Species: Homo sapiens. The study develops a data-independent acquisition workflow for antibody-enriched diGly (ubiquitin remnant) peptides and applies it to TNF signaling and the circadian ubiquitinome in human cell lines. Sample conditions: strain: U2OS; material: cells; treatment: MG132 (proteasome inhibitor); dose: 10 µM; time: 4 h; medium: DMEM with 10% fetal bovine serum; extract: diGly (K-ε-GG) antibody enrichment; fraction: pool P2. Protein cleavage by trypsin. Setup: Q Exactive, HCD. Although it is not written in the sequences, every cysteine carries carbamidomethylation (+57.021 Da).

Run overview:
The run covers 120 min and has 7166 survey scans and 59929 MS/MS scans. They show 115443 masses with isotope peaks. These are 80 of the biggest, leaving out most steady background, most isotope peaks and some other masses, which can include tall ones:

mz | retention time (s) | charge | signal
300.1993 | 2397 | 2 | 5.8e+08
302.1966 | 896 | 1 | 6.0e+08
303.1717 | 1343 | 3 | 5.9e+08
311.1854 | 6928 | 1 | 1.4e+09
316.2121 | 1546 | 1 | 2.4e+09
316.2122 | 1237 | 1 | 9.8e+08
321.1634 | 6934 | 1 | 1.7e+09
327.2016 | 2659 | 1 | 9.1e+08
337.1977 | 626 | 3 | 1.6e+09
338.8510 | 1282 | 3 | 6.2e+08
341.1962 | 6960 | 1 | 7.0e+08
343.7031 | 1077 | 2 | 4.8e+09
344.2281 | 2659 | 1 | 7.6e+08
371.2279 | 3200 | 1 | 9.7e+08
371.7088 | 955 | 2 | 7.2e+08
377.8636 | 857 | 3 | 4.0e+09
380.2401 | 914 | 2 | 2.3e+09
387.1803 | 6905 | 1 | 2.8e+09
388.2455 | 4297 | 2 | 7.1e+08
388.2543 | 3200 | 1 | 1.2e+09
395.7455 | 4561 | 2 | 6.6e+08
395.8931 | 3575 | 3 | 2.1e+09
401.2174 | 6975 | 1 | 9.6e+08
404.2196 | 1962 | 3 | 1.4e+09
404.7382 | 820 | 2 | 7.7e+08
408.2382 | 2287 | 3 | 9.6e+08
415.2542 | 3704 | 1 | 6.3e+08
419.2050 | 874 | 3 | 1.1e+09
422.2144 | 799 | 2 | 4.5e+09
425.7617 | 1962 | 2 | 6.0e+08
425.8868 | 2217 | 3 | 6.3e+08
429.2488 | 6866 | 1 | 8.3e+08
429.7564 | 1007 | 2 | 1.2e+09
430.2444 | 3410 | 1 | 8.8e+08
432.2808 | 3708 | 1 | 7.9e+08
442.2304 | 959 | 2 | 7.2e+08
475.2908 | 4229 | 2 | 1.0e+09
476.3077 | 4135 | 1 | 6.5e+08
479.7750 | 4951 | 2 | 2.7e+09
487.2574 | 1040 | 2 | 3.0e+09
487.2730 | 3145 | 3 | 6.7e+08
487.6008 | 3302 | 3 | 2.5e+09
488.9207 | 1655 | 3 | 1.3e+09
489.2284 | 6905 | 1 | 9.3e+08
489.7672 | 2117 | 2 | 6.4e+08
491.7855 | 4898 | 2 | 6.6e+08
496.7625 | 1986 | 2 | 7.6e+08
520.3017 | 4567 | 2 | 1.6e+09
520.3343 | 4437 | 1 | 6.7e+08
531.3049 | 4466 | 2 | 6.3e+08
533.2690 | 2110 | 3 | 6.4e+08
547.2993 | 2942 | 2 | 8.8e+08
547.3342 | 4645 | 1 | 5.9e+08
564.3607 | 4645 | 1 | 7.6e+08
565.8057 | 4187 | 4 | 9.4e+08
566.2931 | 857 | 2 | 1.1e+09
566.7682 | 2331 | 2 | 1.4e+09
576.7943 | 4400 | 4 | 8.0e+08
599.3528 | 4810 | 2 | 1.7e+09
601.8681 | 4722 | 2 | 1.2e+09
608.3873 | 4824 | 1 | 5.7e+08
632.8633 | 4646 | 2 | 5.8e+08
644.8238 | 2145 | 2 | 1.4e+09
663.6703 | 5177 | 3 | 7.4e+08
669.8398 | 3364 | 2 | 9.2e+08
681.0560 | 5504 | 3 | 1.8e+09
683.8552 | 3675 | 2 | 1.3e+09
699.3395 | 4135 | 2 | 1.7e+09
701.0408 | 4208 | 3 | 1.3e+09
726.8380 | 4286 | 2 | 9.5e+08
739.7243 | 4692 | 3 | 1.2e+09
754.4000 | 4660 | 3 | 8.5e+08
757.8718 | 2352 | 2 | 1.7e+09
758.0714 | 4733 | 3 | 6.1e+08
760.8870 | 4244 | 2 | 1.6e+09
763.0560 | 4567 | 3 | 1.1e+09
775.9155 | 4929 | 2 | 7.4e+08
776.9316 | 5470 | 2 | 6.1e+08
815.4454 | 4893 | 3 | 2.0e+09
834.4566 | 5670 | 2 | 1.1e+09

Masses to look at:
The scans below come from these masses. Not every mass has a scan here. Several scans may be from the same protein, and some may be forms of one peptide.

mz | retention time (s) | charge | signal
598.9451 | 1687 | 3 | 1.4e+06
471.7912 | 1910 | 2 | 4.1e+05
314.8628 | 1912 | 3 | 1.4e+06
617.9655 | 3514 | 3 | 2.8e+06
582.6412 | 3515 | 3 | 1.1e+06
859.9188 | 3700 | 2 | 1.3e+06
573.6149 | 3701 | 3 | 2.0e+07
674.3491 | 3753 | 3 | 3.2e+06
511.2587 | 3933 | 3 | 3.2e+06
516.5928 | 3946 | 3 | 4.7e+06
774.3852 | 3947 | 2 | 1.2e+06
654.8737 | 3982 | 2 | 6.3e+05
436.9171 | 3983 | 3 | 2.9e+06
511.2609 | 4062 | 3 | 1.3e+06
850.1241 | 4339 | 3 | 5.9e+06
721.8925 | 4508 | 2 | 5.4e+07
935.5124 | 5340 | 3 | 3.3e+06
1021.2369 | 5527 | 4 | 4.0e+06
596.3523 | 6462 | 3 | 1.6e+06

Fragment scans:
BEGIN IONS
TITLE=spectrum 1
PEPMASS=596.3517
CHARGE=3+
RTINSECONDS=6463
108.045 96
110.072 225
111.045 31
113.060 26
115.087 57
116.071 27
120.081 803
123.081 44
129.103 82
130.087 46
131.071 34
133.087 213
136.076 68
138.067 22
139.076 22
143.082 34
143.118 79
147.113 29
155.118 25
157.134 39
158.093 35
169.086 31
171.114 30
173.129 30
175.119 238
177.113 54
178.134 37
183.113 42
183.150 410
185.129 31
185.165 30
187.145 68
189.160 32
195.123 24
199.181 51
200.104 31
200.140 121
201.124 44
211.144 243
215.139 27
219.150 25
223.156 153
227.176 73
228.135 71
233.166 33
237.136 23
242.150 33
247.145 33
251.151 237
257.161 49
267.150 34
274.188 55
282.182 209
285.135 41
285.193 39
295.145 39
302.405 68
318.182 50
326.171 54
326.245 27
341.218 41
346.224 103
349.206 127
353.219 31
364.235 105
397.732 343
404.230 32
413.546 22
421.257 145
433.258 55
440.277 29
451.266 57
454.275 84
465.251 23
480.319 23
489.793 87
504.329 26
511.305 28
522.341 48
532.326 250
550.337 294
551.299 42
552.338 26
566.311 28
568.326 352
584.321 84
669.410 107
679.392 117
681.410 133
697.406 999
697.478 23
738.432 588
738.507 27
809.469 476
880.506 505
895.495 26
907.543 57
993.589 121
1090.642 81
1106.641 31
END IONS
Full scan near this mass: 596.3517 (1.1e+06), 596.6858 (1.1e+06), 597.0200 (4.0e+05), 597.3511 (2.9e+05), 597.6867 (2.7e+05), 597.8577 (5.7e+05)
Peptide candidates:
#1 HILSVFPLAAGIFFVR, probability 0.99
Protein: Ceramide synthase 5 (CERS5, Q8N5B7)
Annotation:
110.072: imm(H)
115.087: AA-CO internal
120.081: imm(F)
143.082: AA internal
143.118: GI-CO internal
157.134: LA-CO internal
158.093: y1-NH3
171.114: GI internal
173.129: LS-CO internal
175.119: y1
183.113: LS-H2O internal
183.150: PL-CO internal
185.129: LA internal
199.181: IL-CO internal
200.104: AAG internal
201.124: LS internal
211.144: PL internal
219.150: VF-CO internal
223.156: a2
227.176: IL internal
242.150: AGI internal
247.145: VF internal
251.151: b2
257.161: y2-NH3
267.150: FF-CO internal
274.188: y2
282.182: PLA internal
295.145: FF internal
318.182: GIF internal
346.224: b3-H2O
349.206: b6++
353.219: PLAA internal
364.235: b3
397.732: b7++
404.230: y3-NH3
421.257: y3
433.258: b4-H2O
451.266: b4
454.275: b8++
465.251: GIFF internal
489.793: b9++
522.341: a5
532.326: b5-H2O
550.337: b5
551.299: y4-NH3
568.326: y4
669.410: a6
679.392: b6-H2O
681.410: y5
697.406: b6
738.432: y6
809.469: y7
880.506: y8
907.543: b8
993.589: y9
1090.642: y10
1106.641: b11

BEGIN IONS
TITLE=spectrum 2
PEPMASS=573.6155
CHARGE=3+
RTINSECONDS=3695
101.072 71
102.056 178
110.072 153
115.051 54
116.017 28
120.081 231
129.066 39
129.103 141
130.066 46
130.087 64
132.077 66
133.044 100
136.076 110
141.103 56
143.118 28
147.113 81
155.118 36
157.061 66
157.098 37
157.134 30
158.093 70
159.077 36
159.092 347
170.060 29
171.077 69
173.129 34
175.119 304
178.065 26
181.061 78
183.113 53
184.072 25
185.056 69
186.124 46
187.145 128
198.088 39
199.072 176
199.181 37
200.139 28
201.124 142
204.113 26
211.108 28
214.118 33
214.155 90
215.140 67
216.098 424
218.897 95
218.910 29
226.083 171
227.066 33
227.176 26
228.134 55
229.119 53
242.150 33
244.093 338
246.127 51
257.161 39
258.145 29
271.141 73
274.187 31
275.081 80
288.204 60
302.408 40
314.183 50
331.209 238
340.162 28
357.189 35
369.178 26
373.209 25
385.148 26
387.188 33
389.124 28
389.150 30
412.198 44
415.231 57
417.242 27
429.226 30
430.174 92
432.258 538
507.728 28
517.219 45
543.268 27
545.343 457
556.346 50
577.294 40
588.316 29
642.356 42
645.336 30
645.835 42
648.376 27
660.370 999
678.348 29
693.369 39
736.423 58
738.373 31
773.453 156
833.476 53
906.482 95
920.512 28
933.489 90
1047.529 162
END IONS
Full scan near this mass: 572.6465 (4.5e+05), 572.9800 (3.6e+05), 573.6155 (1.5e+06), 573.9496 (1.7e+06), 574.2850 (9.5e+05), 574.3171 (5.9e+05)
Peptide candidates:
#1 NEWK[+114.0429]NCIDITGVR, probability 0.99
Protein: Vesicular integral-membrane protein VIP36 (LMAN2, Q12907)
Annotation:
102.056: imm(E)
129.103: GV-CO internal
133.044: imm(C(cam))
157.098: GV internal
158.093: y1-NH3
159.077: TG internal
159.092: imm(W)
175.119: y1
187.145: IT-CO internal
201.124: ID-CO internal
215.140: IT internal
216.098: a2
226.083: b2-H2O
227.066: b2-NH3
229.119: ID internal
244.093: b2
257.161: y2-NH3
258.145: TGV internal
274.187: y2
275.081: NC internal
314.183: y3-NH3
331.209: y3
357.189: K[+114.0429]N internal
387.188: DITG internal
389.150: CID internal
415.231: y4-NH3
429.226: WK[+114.0429] internal
430.174: b3
432.258: y4
517.219: K[+114.0429]NC internal
543.268: WK[+114.0429]N internal
545.343: y5
642.356: y6-H2O
645.336: y10++
645.835: y10++ 13C
660.370: y6
738.373: y11++
773.453: y7
933.489: y8
1047.529: y9

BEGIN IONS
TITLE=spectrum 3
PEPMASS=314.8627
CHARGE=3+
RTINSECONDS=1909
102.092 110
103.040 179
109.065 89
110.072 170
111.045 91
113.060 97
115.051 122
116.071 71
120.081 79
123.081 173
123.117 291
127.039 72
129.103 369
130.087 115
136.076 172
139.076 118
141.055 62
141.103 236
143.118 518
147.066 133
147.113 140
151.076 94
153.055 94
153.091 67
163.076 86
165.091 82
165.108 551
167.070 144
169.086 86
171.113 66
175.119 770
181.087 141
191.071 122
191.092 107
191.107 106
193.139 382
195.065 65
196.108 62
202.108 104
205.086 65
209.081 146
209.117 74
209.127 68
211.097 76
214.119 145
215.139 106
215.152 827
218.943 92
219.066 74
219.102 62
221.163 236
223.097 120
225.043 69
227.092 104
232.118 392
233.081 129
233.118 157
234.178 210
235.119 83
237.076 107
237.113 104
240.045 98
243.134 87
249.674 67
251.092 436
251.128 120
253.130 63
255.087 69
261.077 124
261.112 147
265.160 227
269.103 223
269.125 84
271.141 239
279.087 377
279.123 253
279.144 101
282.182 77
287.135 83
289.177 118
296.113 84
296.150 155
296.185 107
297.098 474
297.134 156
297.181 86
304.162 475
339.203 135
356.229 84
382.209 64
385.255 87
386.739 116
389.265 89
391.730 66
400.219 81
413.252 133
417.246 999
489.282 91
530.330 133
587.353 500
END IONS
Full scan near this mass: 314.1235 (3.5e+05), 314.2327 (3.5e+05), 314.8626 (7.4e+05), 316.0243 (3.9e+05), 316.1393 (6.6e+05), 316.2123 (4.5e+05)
Peptide candidates:
#1 LK[+114.0429]GILER, probability 0.95
Protein: Integrator complex subunit 13 (INTS13, Q9NVM9)
Annotation:
175.119: y1
209.127: y3++
287.135: y2-NH3
304.162: y2
339.203: b2-NH3
356.229: b2
385.255: a3
400.219: y3-NH3
413.252: b3
417.246: y3
530.330: y4
587.353: y5

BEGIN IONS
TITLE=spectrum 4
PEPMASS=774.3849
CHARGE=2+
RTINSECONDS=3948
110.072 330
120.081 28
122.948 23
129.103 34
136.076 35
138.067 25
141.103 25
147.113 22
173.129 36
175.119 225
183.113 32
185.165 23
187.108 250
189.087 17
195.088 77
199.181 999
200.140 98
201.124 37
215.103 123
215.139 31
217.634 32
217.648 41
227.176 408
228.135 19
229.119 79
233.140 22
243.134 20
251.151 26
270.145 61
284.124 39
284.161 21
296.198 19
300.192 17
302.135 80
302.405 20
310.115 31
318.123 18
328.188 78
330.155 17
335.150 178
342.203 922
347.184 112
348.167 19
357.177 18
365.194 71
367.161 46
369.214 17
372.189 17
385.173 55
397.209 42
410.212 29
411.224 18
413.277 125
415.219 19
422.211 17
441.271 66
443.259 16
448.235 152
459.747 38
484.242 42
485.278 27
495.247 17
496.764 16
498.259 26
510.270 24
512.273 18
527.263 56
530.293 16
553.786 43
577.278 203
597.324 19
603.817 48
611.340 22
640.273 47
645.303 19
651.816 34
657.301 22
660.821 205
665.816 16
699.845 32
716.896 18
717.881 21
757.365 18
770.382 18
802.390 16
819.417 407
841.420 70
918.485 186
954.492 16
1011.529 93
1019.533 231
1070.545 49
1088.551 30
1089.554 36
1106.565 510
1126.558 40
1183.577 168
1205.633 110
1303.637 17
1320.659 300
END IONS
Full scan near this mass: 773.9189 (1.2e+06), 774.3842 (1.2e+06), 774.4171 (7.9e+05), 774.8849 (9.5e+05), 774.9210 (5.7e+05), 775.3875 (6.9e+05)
Peptide candidates:
#1 NLHGDGIALW[+31.9898]YTR, probability 0.85
Protein: Vesicular integral-membrane protein VIP36 (LMAN2, Q12907)
Annotation:
110.072: imm(H)
136.076: imm(Y)
175.119: y1
200.140: a2
228.135: b2
310.115: HGD internal
347.184: b3-H2O
348.167: b3-NH3
357.177: DGIA internal
365.194: b3
422.211: b4
640.273: y4-NH3
651.816: y11-H2O++
657.301: y4
660.821: y11++
770.382: y5
841.420: y6
1011.529: y8
1126.558: y9
1183.577: y10

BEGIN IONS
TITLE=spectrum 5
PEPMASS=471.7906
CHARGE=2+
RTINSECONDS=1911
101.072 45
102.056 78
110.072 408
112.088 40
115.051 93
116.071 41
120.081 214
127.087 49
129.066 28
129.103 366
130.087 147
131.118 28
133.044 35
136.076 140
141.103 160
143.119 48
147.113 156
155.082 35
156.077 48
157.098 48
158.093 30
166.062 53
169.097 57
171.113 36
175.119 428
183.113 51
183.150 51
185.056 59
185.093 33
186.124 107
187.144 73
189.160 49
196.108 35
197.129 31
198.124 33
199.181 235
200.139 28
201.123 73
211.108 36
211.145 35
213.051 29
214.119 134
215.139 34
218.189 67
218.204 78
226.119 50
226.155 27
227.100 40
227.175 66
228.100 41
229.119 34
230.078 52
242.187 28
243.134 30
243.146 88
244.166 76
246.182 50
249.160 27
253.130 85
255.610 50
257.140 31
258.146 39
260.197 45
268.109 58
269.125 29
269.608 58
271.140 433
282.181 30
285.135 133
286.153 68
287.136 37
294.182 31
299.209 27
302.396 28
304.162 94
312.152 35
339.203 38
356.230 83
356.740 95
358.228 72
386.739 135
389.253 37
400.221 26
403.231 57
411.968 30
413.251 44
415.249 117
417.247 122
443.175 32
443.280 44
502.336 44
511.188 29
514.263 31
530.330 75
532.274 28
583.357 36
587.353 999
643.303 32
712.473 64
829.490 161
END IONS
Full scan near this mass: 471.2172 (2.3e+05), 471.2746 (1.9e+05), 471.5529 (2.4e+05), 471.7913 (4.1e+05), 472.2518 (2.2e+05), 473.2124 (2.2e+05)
The same neutral mass as scan 3, in a different charge state and at about the same time. The peaks in common include that scan's b2, b3, y1, y2, y3, y4 and y5.
Peptide candidates:
#1 LK[+114.0429]GILER, probability 0.99
Protein: Integrator complex subunit 13 (INTS13, Q9NVM9)
Annotation:
102.056: imm(E)
112.088: imm(R-NH3)
158.093: y1-NH3
175.119: y1
286.153: y2-H2O
287.136: y2-NH3
294.182: y5++
304.162: y2
339.203: b2-NH3
356.230: b2
400.221: y3-NH3
413.251: b3
415.249: y6++
417.247: y3
530.330: y4
587.353: y5
829.490: y6

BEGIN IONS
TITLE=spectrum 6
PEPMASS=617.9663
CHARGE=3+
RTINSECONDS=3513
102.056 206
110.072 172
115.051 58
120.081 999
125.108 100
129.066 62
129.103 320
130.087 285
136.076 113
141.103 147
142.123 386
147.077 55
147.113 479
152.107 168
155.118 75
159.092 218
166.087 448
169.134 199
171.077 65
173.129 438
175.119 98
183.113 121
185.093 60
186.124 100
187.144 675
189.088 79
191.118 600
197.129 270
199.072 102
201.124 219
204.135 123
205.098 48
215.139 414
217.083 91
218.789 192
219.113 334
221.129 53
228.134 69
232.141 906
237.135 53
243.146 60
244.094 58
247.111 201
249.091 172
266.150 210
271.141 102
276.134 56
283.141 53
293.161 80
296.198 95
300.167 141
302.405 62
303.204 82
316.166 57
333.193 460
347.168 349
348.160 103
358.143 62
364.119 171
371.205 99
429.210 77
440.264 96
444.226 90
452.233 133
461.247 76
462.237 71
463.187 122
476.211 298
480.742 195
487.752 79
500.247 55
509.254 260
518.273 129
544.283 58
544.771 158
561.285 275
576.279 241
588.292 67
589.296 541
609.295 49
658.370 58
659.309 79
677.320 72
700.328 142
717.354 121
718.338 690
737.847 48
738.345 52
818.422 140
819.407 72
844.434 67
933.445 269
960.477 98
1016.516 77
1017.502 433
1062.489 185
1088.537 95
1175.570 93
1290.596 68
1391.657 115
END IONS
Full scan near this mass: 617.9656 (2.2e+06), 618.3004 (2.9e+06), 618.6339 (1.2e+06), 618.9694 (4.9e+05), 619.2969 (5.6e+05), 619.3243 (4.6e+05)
Peptide candidates:
#1 LTVM[+15.9949]TDLEDK[+114.0429]NEWK, probability 0.99
Protein: Vesicular integral-membrane protein VIP36 (LMAN2, Q12907)
Annotation:
102.056: imm(E)
129.103: y1-H2O
130.087: y1-NH3
147.113: y1
159.092: imm(W)
187.144: a2
197.129: b2-H2O
215.139: b2
296.198: b3-H2O
316.166: y2-NH3
333.193: y2
348.160: TVM[+15.9949] internal
364.119: M[+15.9949]TD internal
444.226: y3-H2O
461.247: b4
462.237: y3
463.187: VM[+15.9949]TD internal
544.283: b5-H2O
576.279: y4
588.292: y8++
659.309: b6-H2O
677.320: b6
818.422: y5
933.445: y6
1062.489: y7
1175.570: y8
1290.596: y9
1391.657: y10

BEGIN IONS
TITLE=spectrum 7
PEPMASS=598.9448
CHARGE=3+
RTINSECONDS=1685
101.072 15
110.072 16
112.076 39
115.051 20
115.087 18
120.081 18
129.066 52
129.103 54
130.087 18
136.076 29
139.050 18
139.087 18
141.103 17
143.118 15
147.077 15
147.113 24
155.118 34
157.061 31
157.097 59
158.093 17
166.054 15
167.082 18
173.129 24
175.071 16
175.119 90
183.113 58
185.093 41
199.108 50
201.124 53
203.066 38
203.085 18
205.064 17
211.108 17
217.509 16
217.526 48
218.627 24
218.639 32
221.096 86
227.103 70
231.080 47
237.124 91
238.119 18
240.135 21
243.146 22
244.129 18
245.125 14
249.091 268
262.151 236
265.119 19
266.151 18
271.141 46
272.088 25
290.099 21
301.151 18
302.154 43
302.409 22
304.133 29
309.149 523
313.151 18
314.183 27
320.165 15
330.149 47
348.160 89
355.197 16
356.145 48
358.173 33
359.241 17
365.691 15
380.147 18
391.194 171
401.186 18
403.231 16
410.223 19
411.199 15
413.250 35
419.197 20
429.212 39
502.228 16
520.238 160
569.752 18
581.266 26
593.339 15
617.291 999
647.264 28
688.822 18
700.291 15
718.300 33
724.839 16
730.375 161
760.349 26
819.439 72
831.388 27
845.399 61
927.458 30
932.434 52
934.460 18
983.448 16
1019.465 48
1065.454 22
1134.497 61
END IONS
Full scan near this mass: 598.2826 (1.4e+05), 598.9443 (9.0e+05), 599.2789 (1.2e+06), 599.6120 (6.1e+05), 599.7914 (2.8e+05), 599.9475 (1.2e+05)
Peptide candidates:
#1 M[+15.9949]TVAK[+114.0429]DSSDLPEESR, probability 0.99
Protein: Intraflagellar transport protein 140 homolog (IFT140, Q96RY7)
Annotation:
147.077: SS-CO internal
157.061: SS-H2O internal
158.093: y1-NH3
173.129: TV-CO internal
175.071: SS internal
175.119: y1
183.113: TV-H2O internal
185.093: b2-CH4SO
199.108: PE-CO internal
201.124: TV internal
203.066: DS internal
221.096: a2
227.103: PE internal
231.080: b2-H2O
245.125: y2-NH3
249.091: b2
262.151: y2
272.088: DSS-H2O internal
290.099: DSS internal
309.149: y5++
314.183: AK[+114.0429] internal
320.165: a3
330.149: b3-H2O
348.160: b3
355.197: b4-CH4SO
356.145: PEE internal
358.173: K[+114.0429]D internal
365.691: y6++
391.194: y3
401.186: b4-H2O
413.250: VAK[+114.0429] internal
419.197: b4
429.212: AK[+114.0429]D internal
502.228: y4-H2O
520.238: y4
617.291: y5
688.822: y11++
730.375: y6
845.399: y7
932.434: y8
1019.465: y9
1065.454: b9
1134.497: y10

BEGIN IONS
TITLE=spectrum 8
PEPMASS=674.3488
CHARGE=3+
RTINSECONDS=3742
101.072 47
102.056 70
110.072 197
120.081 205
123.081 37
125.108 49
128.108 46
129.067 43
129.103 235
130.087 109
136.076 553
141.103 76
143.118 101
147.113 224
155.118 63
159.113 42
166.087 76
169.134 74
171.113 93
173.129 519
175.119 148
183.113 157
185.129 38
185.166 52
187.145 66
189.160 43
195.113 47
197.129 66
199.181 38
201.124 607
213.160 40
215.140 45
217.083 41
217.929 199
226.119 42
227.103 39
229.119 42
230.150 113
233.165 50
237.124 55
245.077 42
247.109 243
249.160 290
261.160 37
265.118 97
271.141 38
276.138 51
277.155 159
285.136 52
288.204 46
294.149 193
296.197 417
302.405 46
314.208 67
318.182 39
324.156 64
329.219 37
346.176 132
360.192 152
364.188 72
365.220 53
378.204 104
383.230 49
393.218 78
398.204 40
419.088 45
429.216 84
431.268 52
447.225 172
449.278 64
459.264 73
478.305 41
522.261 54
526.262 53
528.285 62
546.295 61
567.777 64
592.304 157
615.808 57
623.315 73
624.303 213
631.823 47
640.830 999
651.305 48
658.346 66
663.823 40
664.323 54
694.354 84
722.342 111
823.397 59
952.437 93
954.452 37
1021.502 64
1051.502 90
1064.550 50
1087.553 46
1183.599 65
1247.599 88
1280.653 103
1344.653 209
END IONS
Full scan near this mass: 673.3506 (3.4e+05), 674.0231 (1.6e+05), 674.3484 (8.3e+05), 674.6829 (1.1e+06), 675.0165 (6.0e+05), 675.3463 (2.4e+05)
Peptide candidates:
#1 LSLYTVPPEGK[+114.0429]AEEVM[+15.9949]K, probability 0.99
Protein: Intraflagellar transport protein 140 homolog (IFT140, Q96RY7)
Annotation:
102.056: imm(E)
129.103: y1-H2O
130.087: y1-NH3
136.076: imm(Y)
147.113: y1
173.129: a2
183.113: b2-H2O
201.124: b2
230.150: y2-CH4SO
276.138: y2-H2O
294.149: y2
296.197: b3-H2O
314.208: b3
324.156: PPE internal
329.219: y3-CH4SO
346.176: SLY-H2O internal
360.192: LYT-H2O internal
364.188: SLY internal
378.204: LYT internal
393.218: y3
459.264: b4-H2O
522.261: y4
526.262: PEGK[+114.0429] internal
592.304: y10-CH4SO++
623.315: PPEGK[+114.0429] internal
624.303: y10++
651.305: y5
658.346: y6-CH4SO
663.823: y11-H2O++
664.323: y11-H2O++ 13C
694.354: PPEGK[+114.0429]A internal
722.342: y6
1021.502: y8
1183.599: y10-CH4SO
1247.599: y10
1280.653: y11-CH4SO
1344.653: y11

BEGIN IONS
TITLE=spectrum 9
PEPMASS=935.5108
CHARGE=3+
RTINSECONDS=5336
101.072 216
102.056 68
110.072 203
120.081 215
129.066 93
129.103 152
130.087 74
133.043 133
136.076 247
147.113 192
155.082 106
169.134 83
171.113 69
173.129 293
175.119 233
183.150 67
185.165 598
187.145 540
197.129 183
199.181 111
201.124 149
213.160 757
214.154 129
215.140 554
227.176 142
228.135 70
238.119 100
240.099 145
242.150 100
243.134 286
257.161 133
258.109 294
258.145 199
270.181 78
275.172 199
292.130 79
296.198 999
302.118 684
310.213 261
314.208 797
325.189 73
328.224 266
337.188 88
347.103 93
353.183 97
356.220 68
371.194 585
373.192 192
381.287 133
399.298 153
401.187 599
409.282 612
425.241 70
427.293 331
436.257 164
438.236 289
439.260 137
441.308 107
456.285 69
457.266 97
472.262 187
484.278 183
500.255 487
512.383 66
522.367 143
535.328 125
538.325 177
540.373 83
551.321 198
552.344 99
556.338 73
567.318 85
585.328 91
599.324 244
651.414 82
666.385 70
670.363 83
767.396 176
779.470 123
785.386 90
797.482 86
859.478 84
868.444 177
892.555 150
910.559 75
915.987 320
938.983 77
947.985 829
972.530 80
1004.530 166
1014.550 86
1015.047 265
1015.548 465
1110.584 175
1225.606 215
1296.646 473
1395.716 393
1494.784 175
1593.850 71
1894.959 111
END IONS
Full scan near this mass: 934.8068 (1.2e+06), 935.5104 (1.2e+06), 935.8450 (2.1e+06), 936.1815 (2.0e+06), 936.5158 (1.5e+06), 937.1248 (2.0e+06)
Peptide candidates:
#1 VLTILEQIPGM[+15.9949]VVVADK[+114.0429]TSELYQK, probability 0.99
Protein: Putative phospholipase B-like 2 (PLBD2, Q8NHP8)
Annotation:
101.072: imm(Q)
102.056: imm(E)
129.103: y1-H2O
130.087: y1-NH3
136.076: imm(Y)
147.113: y1
155.082: PG internal
171.113: VA internal
185.165: a2
187.145: LT-CO internal
197.129: LT-H2O internal
199.181: IL-CO internal
213.160: b2
214.154: QI-CO internal
215.140: LT internal
227.176: IL internal
240.099: EQ-H2O internal
242.150: QI internal
243.134: LE internal
257.161: y2-H2O
258.109: EQ internal
258.145: y2-NH3
270.181: VVA internal
275.172: y2
292.130: YQ internal
296.198: b3-H2O
302.118: PGM[+15.9949] internal
310.213: LTI-H2O internal
314.208: b3
328.224: LTI internal
353.183: LEQ-H2O internal
356.220: ILE internal
371.194: LEQ internal
399.298: a4
401.187: PGM[+15.9949]V internal
409.282: b4-H2O
427.293: b4
438.236: y3
441.308: LTIL internal
457.266: TILE internal
484.278: ILEQ internal
500.255: PGM[+15.9949]VV internal
512.383: a5
522.367: b5-H2O
540.373: b5
551.321: y4
599.324: PGM[+15.9949]VVV internal
651.414: b6-H2O
767.396: y6
779.470: b7-H2O
797.482: b7
868.444: y7
892.555: b8-H2O
910.559: b8
915.987: y16-CH4SO++
938.983: y16-H2O++
947.985: y16++
972.530: y17-CH4SO++
1004.530: y17++
1110.584: y8
1225.606: y9
1296.646: y10
1395.716: y11
1494.784: y12
1593.850: y13
1894.959: y16

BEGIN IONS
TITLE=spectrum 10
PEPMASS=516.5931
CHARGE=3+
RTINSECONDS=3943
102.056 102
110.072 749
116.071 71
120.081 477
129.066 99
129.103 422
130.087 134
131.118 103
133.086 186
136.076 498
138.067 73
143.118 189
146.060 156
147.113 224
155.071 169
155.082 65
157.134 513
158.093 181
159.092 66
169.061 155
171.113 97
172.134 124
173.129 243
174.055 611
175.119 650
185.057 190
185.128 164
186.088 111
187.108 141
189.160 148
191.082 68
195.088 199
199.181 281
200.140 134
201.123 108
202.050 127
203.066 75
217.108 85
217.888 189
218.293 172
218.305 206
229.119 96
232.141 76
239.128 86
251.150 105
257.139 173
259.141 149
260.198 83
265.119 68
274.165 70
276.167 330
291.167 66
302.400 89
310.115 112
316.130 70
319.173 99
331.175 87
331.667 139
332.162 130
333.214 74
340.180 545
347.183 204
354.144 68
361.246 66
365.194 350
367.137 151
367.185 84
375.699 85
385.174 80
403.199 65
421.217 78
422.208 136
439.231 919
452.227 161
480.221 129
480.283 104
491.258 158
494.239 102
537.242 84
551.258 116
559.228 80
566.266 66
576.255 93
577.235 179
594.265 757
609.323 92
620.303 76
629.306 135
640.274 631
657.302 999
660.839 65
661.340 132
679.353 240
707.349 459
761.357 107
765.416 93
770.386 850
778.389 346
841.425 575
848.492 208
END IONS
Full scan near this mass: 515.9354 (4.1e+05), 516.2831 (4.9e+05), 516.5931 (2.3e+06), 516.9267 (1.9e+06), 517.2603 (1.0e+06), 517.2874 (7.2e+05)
Same neutral mass as scan 4, at another charge and at about the same time. Recurring here: that scan's b3, y1, y4, y5 and y6.
Peptide candidates:
#1 NLHGDGIALW[+31.9898]YTR, probability 0.90
Protein: Vesicular integral-membrane protein VIP36 (LMAN2, Q12907)
Annotation:
110.072: imm(H)
136.076: imm(Y)
143.118: GI-CO internal
157.134: IA-CO internal
158.093: y1-NH3
159.092: imm(W)
171.113: GI internal
175.119: y1
185.128: IA internal
195.088: HG internal
200.140: a2
251.150: LH internal
259.141: y2-NH3
265.119: YT internal
276.167: y2
310.115: HGD internal
332.162: LW[+31.9898] internal
347.183: b3-H2O
365.194: b3
367.137: HGDG internal
403.199: ALW[+31.9898] internal
421.217: y6++
439.231: y3
537.242: b5
566.266: a6
576.255: b6-H2O
577.235: b6-NH3
594.265: b6
640.274: y4-NH3
657.302: y4
679.353: a7
707.349: b7
761.357: b8-NH3
770.386: y5
778.389: b8
841.425: y6

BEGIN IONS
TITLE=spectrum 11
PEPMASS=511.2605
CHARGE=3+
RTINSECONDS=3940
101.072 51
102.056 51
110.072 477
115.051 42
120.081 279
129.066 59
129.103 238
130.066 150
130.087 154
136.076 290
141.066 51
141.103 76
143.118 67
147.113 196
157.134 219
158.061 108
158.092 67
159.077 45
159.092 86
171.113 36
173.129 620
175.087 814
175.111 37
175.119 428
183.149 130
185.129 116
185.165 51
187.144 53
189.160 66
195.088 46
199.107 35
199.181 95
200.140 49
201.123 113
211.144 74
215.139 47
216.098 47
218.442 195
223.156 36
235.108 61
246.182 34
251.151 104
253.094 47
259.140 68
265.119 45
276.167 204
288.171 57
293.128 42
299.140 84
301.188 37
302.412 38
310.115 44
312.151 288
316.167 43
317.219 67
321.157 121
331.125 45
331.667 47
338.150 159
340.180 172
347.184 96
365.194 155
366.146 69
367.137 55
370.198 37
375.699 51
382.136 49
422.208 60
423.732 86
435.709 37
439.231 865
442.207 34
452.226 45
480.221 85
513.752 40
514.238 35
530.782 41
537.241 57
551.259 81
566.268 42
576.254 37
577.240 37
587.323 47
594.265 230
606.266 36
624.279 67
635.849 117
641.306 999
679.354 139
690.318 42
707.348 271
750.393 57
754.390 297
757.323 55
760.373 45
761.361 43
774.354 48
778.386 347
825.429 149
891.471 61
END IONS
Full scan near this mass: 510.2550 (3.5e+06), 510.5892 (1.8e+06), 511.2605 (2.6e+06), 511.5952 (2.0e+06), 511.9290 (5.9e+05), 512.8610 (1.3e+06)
Compared with scan 4, the neutral mass is about 16.00 Da lighter. Shared peaks include that scan's b3 and y1. Shifted by that mass: that scan's y4 to 641.306, y5 to 754.390, y6 to 825.429.
Peptide candidates:
#1 NLHGDGIALW[+15.9949]YTR, probability 0.90
Protein: Vesicular integral-membrane protein VIP36 (LMAN2, Q12907)
Annotation:
110.072: imm(H)
136.076: imm(Y)
143.118: GI-CO internal
157.134: IA-CO internal
158.092: y1-NH3
159.092: imm(W)
171.113: GI internal
175.119: y1
185.129: IA internal
195.088: HG internal
200.140: a2
223.156: LH-CO internal
251.151: LH internal
259.140: y2-NH3
265.119: YT internal
276.167: y2
288.171: LW[+15.9949]-CO internal
310.115: HGD internal
312.151: y4-H2O++
316.167: LW[+15.9949] internal
321.157: y4++
338.150: W[+15.9949]Y-CO internal
347.184: b3-H2O
365.194: b3
366.146: W[+15.9949]Y internal
367.137: HGDG internal
439.231: y3
537.241: b5
566.268: a6
576.254: b6-H2O
577.240: b6-NH3
594.265: b6
624.279: y4-NH3
641.306: y4
679.354: a7
690.318: b7-NH3
707.348: b7
750.393: a8
754.390: y5
760.373: b8-H2O
761.361: b8-NH3
778.386: b8
825.429: y6
891.471: b9

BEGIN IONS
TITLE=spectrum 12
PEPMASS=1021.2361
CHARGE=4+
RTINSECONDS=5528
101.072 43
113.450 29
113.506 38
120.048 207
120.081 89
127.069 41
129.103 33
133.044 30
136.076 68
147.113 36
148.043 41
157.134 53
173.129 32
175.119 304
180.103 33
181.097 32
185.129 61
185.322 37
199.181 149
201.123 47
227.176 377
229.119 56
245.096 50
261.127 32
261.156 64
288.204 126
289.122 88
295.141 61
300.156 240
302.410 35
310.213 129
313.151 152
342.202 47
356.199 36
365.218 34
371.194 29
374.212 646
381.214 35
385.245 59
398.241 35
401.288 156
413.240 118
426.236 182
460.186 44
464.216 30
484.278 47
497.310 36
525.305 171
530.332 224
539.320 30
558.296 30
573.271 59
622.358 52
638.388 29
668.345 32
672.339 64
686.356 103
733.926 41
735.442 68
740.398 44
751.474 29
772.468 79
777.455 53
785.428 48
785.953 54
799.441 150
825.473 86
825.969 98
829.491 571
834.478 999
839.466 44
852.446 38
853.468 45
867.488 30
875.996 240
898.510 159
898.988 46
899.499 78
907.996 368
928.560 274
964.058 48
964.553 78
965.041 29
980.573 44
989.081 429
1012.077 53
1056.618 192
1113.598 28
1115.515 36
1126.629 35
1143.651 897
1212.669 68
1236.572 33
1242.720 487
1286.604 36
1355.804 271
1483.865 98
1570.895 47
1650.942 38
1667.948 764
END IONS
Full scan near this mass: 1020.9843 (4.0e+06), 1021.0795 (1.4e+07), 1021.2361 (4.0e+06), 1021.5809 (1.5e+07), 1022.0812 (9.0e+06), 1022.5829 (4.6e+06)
Peptide candidates: no reliable match

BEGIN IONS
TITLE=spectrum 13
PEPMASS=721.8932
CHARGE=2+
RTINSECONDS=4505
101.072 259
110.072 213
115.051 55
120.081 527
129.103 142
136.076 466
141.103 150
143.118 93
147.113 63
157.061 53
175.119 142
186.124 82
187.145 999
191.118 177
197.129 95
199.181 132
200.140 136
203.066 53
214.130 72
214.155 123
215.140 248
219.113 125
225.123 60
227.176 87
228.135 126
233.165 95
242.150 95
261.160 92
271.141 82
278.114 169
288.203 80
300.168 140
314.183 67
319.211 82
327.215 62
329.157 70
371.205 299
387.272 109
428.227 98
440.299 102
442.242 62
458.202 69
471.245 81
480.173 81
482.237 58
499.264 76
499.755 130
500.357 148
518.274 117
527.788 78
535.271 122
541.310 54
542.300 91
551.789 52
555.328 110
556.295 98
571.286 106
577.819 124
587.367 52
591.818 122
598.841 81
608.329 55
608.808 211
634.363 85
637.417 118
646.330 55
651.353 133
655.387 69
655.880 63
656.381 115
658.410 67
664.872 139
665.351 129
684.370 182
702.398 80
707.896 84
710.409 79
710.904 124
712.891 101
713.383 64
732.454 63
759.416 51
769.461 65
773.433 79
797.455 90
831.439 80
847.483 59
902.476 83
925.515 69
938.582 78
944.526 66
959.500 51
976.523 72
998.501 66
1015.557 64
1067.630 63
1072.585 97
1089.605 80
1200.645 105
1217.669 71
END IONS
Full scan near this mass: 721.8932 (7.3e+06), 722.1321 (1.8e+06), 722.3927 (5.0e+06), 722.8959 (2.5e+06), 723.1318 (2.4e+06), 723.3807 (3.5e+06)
Peptide candidates:
#1 K[+114.0429]QLDAAIAWQGK, probability 0.90
Protein: Protein misato homolog 1 (MSTO1, Q9BUK6)
Annotation:
101.072: imm(Q)
129.103: y1-H2O
147.113: y1
186.124: y2-H2O
314.183: y3-H2O
371.205: b2
471.245: y9-H2O++
518.274: y4
527.788: y10-H2O++
556.295: b9++
591.818: y11-H2O++
702.398: y6
712.891: prec-H2O++
713.383: prec-NH3++
773.433: y7
925.515: b8
959.500: y9
1072.585: y10
1200.645: y11

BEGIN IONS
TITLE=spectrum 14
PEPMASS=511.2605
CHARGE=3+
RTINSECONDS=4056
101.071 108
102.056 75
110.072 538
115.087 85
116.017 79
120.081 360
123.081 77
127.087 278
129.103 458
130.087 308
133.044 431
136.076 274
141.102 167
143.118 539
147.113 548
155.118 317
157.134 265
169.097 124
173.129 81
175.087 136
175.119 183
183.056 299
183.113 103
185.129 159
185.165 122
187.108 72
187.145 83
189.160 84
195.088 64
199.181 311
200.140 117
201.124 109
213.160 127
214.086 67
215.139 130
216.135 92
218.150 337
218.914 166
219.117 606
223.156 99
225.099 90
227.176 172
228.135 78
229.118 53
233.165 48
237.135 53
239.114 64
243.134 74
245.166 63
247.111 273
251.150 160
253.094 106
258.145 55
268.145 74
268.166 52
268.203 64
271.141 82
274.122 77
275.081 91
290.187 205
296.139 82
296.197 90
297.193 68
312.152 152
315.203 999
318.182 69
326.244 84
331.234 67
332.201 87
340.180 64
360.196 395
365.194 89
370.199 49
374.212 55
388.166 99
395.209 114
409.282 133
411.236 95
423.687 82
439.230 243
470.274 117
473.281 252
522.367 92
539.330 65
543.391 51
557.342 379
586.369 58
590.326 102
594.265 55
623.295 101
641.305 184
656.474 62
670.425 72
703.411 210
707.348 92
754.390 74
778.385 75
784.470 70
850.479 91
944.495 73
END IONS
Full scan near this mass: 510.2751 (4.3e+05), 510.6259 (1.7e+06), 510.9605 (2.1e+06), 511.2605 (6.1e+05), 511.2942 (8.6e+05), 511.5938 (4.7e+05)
Peptide candidates:
#1 NLHGDGIALW[+15.9949]YTR, probability 0.40
Protein: Vesicular integral-membrane protein VIP36 (LMAN2, Q12907), if the peptide is right
Annotation:
110.072: imm(H)
136.076: imm(Y)
175.119: y1
200.140: a2
228.135: b2
312.152: y4-H2O++
365.194: b3
439.230: y3
594.265: b6
623.295: y4-H2O
641.305: y4
707.348: b7
754.390: y5
778.385: b8

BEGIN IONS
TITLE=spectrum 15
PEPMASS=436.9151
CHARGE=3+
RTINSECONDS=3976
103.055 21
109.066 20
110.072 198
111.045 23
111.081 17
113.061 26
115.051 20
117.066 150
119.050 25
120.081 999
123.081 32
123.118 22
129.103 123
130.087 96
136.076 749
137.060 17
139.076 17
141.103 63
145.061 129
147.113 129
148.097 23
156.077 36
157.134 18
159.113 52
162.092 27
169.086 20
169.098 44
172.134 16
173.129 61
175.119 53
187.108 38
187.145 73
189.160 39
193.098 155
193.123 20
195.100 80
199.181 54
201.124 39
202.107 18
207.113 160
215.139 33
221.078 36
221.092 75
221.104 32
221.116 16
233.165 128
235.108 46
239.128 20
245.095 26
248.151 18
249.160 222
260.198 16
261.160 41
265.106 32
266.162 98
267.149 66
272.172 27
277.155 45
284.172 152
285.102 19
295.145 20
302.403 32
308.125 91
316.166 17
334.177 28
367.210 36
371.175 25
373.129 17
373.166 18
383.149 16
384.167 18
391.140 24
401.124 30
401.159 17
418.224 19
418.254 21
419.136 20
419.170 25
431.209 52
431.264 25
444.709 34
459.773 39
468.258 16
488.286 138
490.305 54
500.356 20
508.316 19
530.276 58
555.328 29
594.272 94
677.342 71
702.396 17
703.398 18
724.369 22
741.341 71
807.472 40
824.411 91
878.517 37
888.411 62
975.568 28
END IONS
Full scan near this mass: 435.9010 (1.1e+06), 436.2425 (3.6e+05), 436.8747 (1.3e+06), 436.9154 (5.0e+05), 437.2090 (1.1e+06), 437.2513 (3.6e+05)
Peptide candidates:
#1 VSFPAGK[+114.0429]FTIK, probability 0.90
Protein: Putative phospholipase B-like 2 (PLBD2, Q8NHP8)
Annotation:
120.081: imm(F)
129.103: y1-H2O
130.087: y1-NH3
147.113: y1
159.113: a2
169.098: b2-H2O
187.108: b2
260.198: y2
316.166: b3-H2O
334.177: b3
468.258: PAGK[+114.0429] internal
488.286: y8++
490.305: y4-H2O
508.316: y4
807.472: y6
878.517: y7
975.568: y8

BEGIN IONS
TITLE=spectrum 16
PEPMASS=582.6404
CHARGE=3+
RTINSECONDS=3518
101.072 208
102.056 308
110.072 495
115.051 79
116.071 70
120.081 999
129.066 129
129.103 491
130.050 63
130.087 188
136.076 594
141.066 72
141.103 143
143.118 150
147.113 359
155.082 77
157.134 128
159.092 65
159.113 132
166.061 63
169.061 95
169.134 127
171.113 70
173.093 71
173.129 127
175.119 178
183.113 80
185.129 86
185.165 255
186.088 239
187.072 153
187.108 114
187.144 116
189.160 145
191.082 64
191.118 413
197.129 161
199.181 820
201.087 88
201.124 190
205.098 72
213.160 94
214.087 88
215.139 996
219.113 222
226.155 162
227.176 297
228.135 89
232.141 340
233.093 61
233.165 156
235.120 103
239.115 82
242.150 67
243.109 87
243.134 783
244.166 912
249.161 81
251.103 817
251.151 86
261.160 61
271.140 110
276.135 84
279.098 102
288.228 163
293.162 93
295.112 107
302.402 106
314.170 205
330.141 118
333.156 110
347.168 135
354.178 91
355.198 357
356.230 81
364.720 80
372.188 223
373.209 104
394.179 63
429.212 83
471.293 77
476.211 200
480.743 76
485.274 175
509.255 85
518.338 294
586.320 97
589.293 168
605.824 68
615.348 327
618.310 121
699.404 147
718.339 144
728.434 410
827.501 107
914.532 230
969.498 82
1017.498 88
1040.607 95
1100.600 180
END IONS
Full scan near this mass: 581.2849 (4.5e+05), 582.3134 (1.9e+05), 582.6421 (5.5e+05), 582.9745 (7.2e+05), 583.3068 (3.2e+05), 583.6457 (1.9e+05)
Peptide candidates:
#1 LEAFGQGESVLK[+114.0429]EPK, probability 0.99
Protein: Protein misato homolog 1 (MSTO1, Q9BUK6)
Annotation:
101.072: imm(Q)
102.056: imm(E)
120.081: imm(F)
129.103: y1-H2O
130.087: y1-NH3
147.113: y1
187.108: y3++
215.139: a2
226.155: y2-H2O
243.109: GQG internal
243.134: b2
244.166: y2
276.135: AFG internal
314.170: b3
333.156: FGQ internal
355.198: y3-H2O
364.720: y5++
373.209: y3
485.274: LK[+114.0429]E internal
605.824: y10-H2O++
615.348: y4
728.434: y5
827.501: y6
914.532: y7
1100.600: y9

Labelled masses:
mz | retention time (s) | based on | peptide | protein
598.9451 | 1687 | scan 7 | M[+15.9949]TVAK[+114.0429]DSSDLPEESR | IFT140
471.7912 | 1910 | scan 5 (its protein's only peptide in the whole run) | LK[+114.0429]GILER | INTS13 (rests on one peptide)
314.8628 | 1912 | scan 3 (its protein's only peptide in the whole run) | LK[+114.0429]GILER | INTS13 (rests on one peptide)
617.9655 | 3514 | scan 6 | LTVM[+15.9949]TDLEDK[+114.0429]NEWK | LMAN2
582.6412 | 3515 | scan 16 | LEAFGQGESVLK[+114.0429]EPK | MSTO1
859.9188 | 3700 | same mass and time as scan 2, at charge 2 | NEWK[+114.0429]NCIDITGVR | LMAN2
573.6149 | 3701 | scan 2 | NEWK[+114.0429]NCIDITGVR | LMAN2
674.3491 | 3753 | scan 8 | LSLYTVPPEGK[+114.0429]AEEVM[+15.9949]K | IFT140
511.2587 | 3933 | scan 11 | NLHGDGIALW[+15.9949]YTR | LMAN2
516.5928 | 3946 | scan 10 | NLHGDGIALW[+31.9898]YTR | LMAN2
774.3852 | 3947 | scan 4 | NLHGDGIALW[+31.9898]YTR | LMAN2
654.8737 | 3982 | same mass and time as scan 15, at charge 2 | VSFPAGK[+114.0429]FTIK | PLBD2
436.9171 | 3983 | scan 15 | VSFPAGK[+114.0429]FTIK | PLBD2
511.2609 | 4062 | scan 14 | NLHGDGIALW[+15.9949]YTR (only a guess) | LMAN2, if the peptide is right
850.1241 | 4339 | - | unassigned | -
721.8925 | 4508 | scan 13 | K[+114.0429]QLDAAIAWQGK | MSTO1
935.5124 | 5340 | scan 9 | VLTILEQIPGM[+15.9949]VVVADK[+114.0429]TSELYQK | PLBD2
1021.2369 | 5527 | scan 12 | unassigned | -
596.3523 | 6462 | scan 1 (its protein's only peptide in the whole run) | HILSVFPLAAGIFFVR | CERS5 (rests on one peptide)

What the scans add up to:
- Scans 2, 4, 6, 10 and 11: 3 peptides of Vesicular integral-membrane protein VIP36 (LMAN2, Q12907). These scans cover residues 127-139 and 224-246 of its 356 residues. Scan 14 may belong here too.
- Scans 7 and 8: 2 peptides of Intraflagellar transport protein 140 homolog (IFT140, Q96RY7). These scans cover residues 254-270 and 1174-1188 of its 1462 residues.
- Scans 9 and 15: 2 peptides of Putative phospholipase B-like 2 (PLBD2, Q8NHP8). These scans cover residues 200-210 and 397-420 of its 589 residues.
- Scans 13 and 16: 2 peptides of Protein misato homolog 1 (MSTO1, Q9BUK6). These scans cover residues 89-100 and 192-206 of its 570 residues.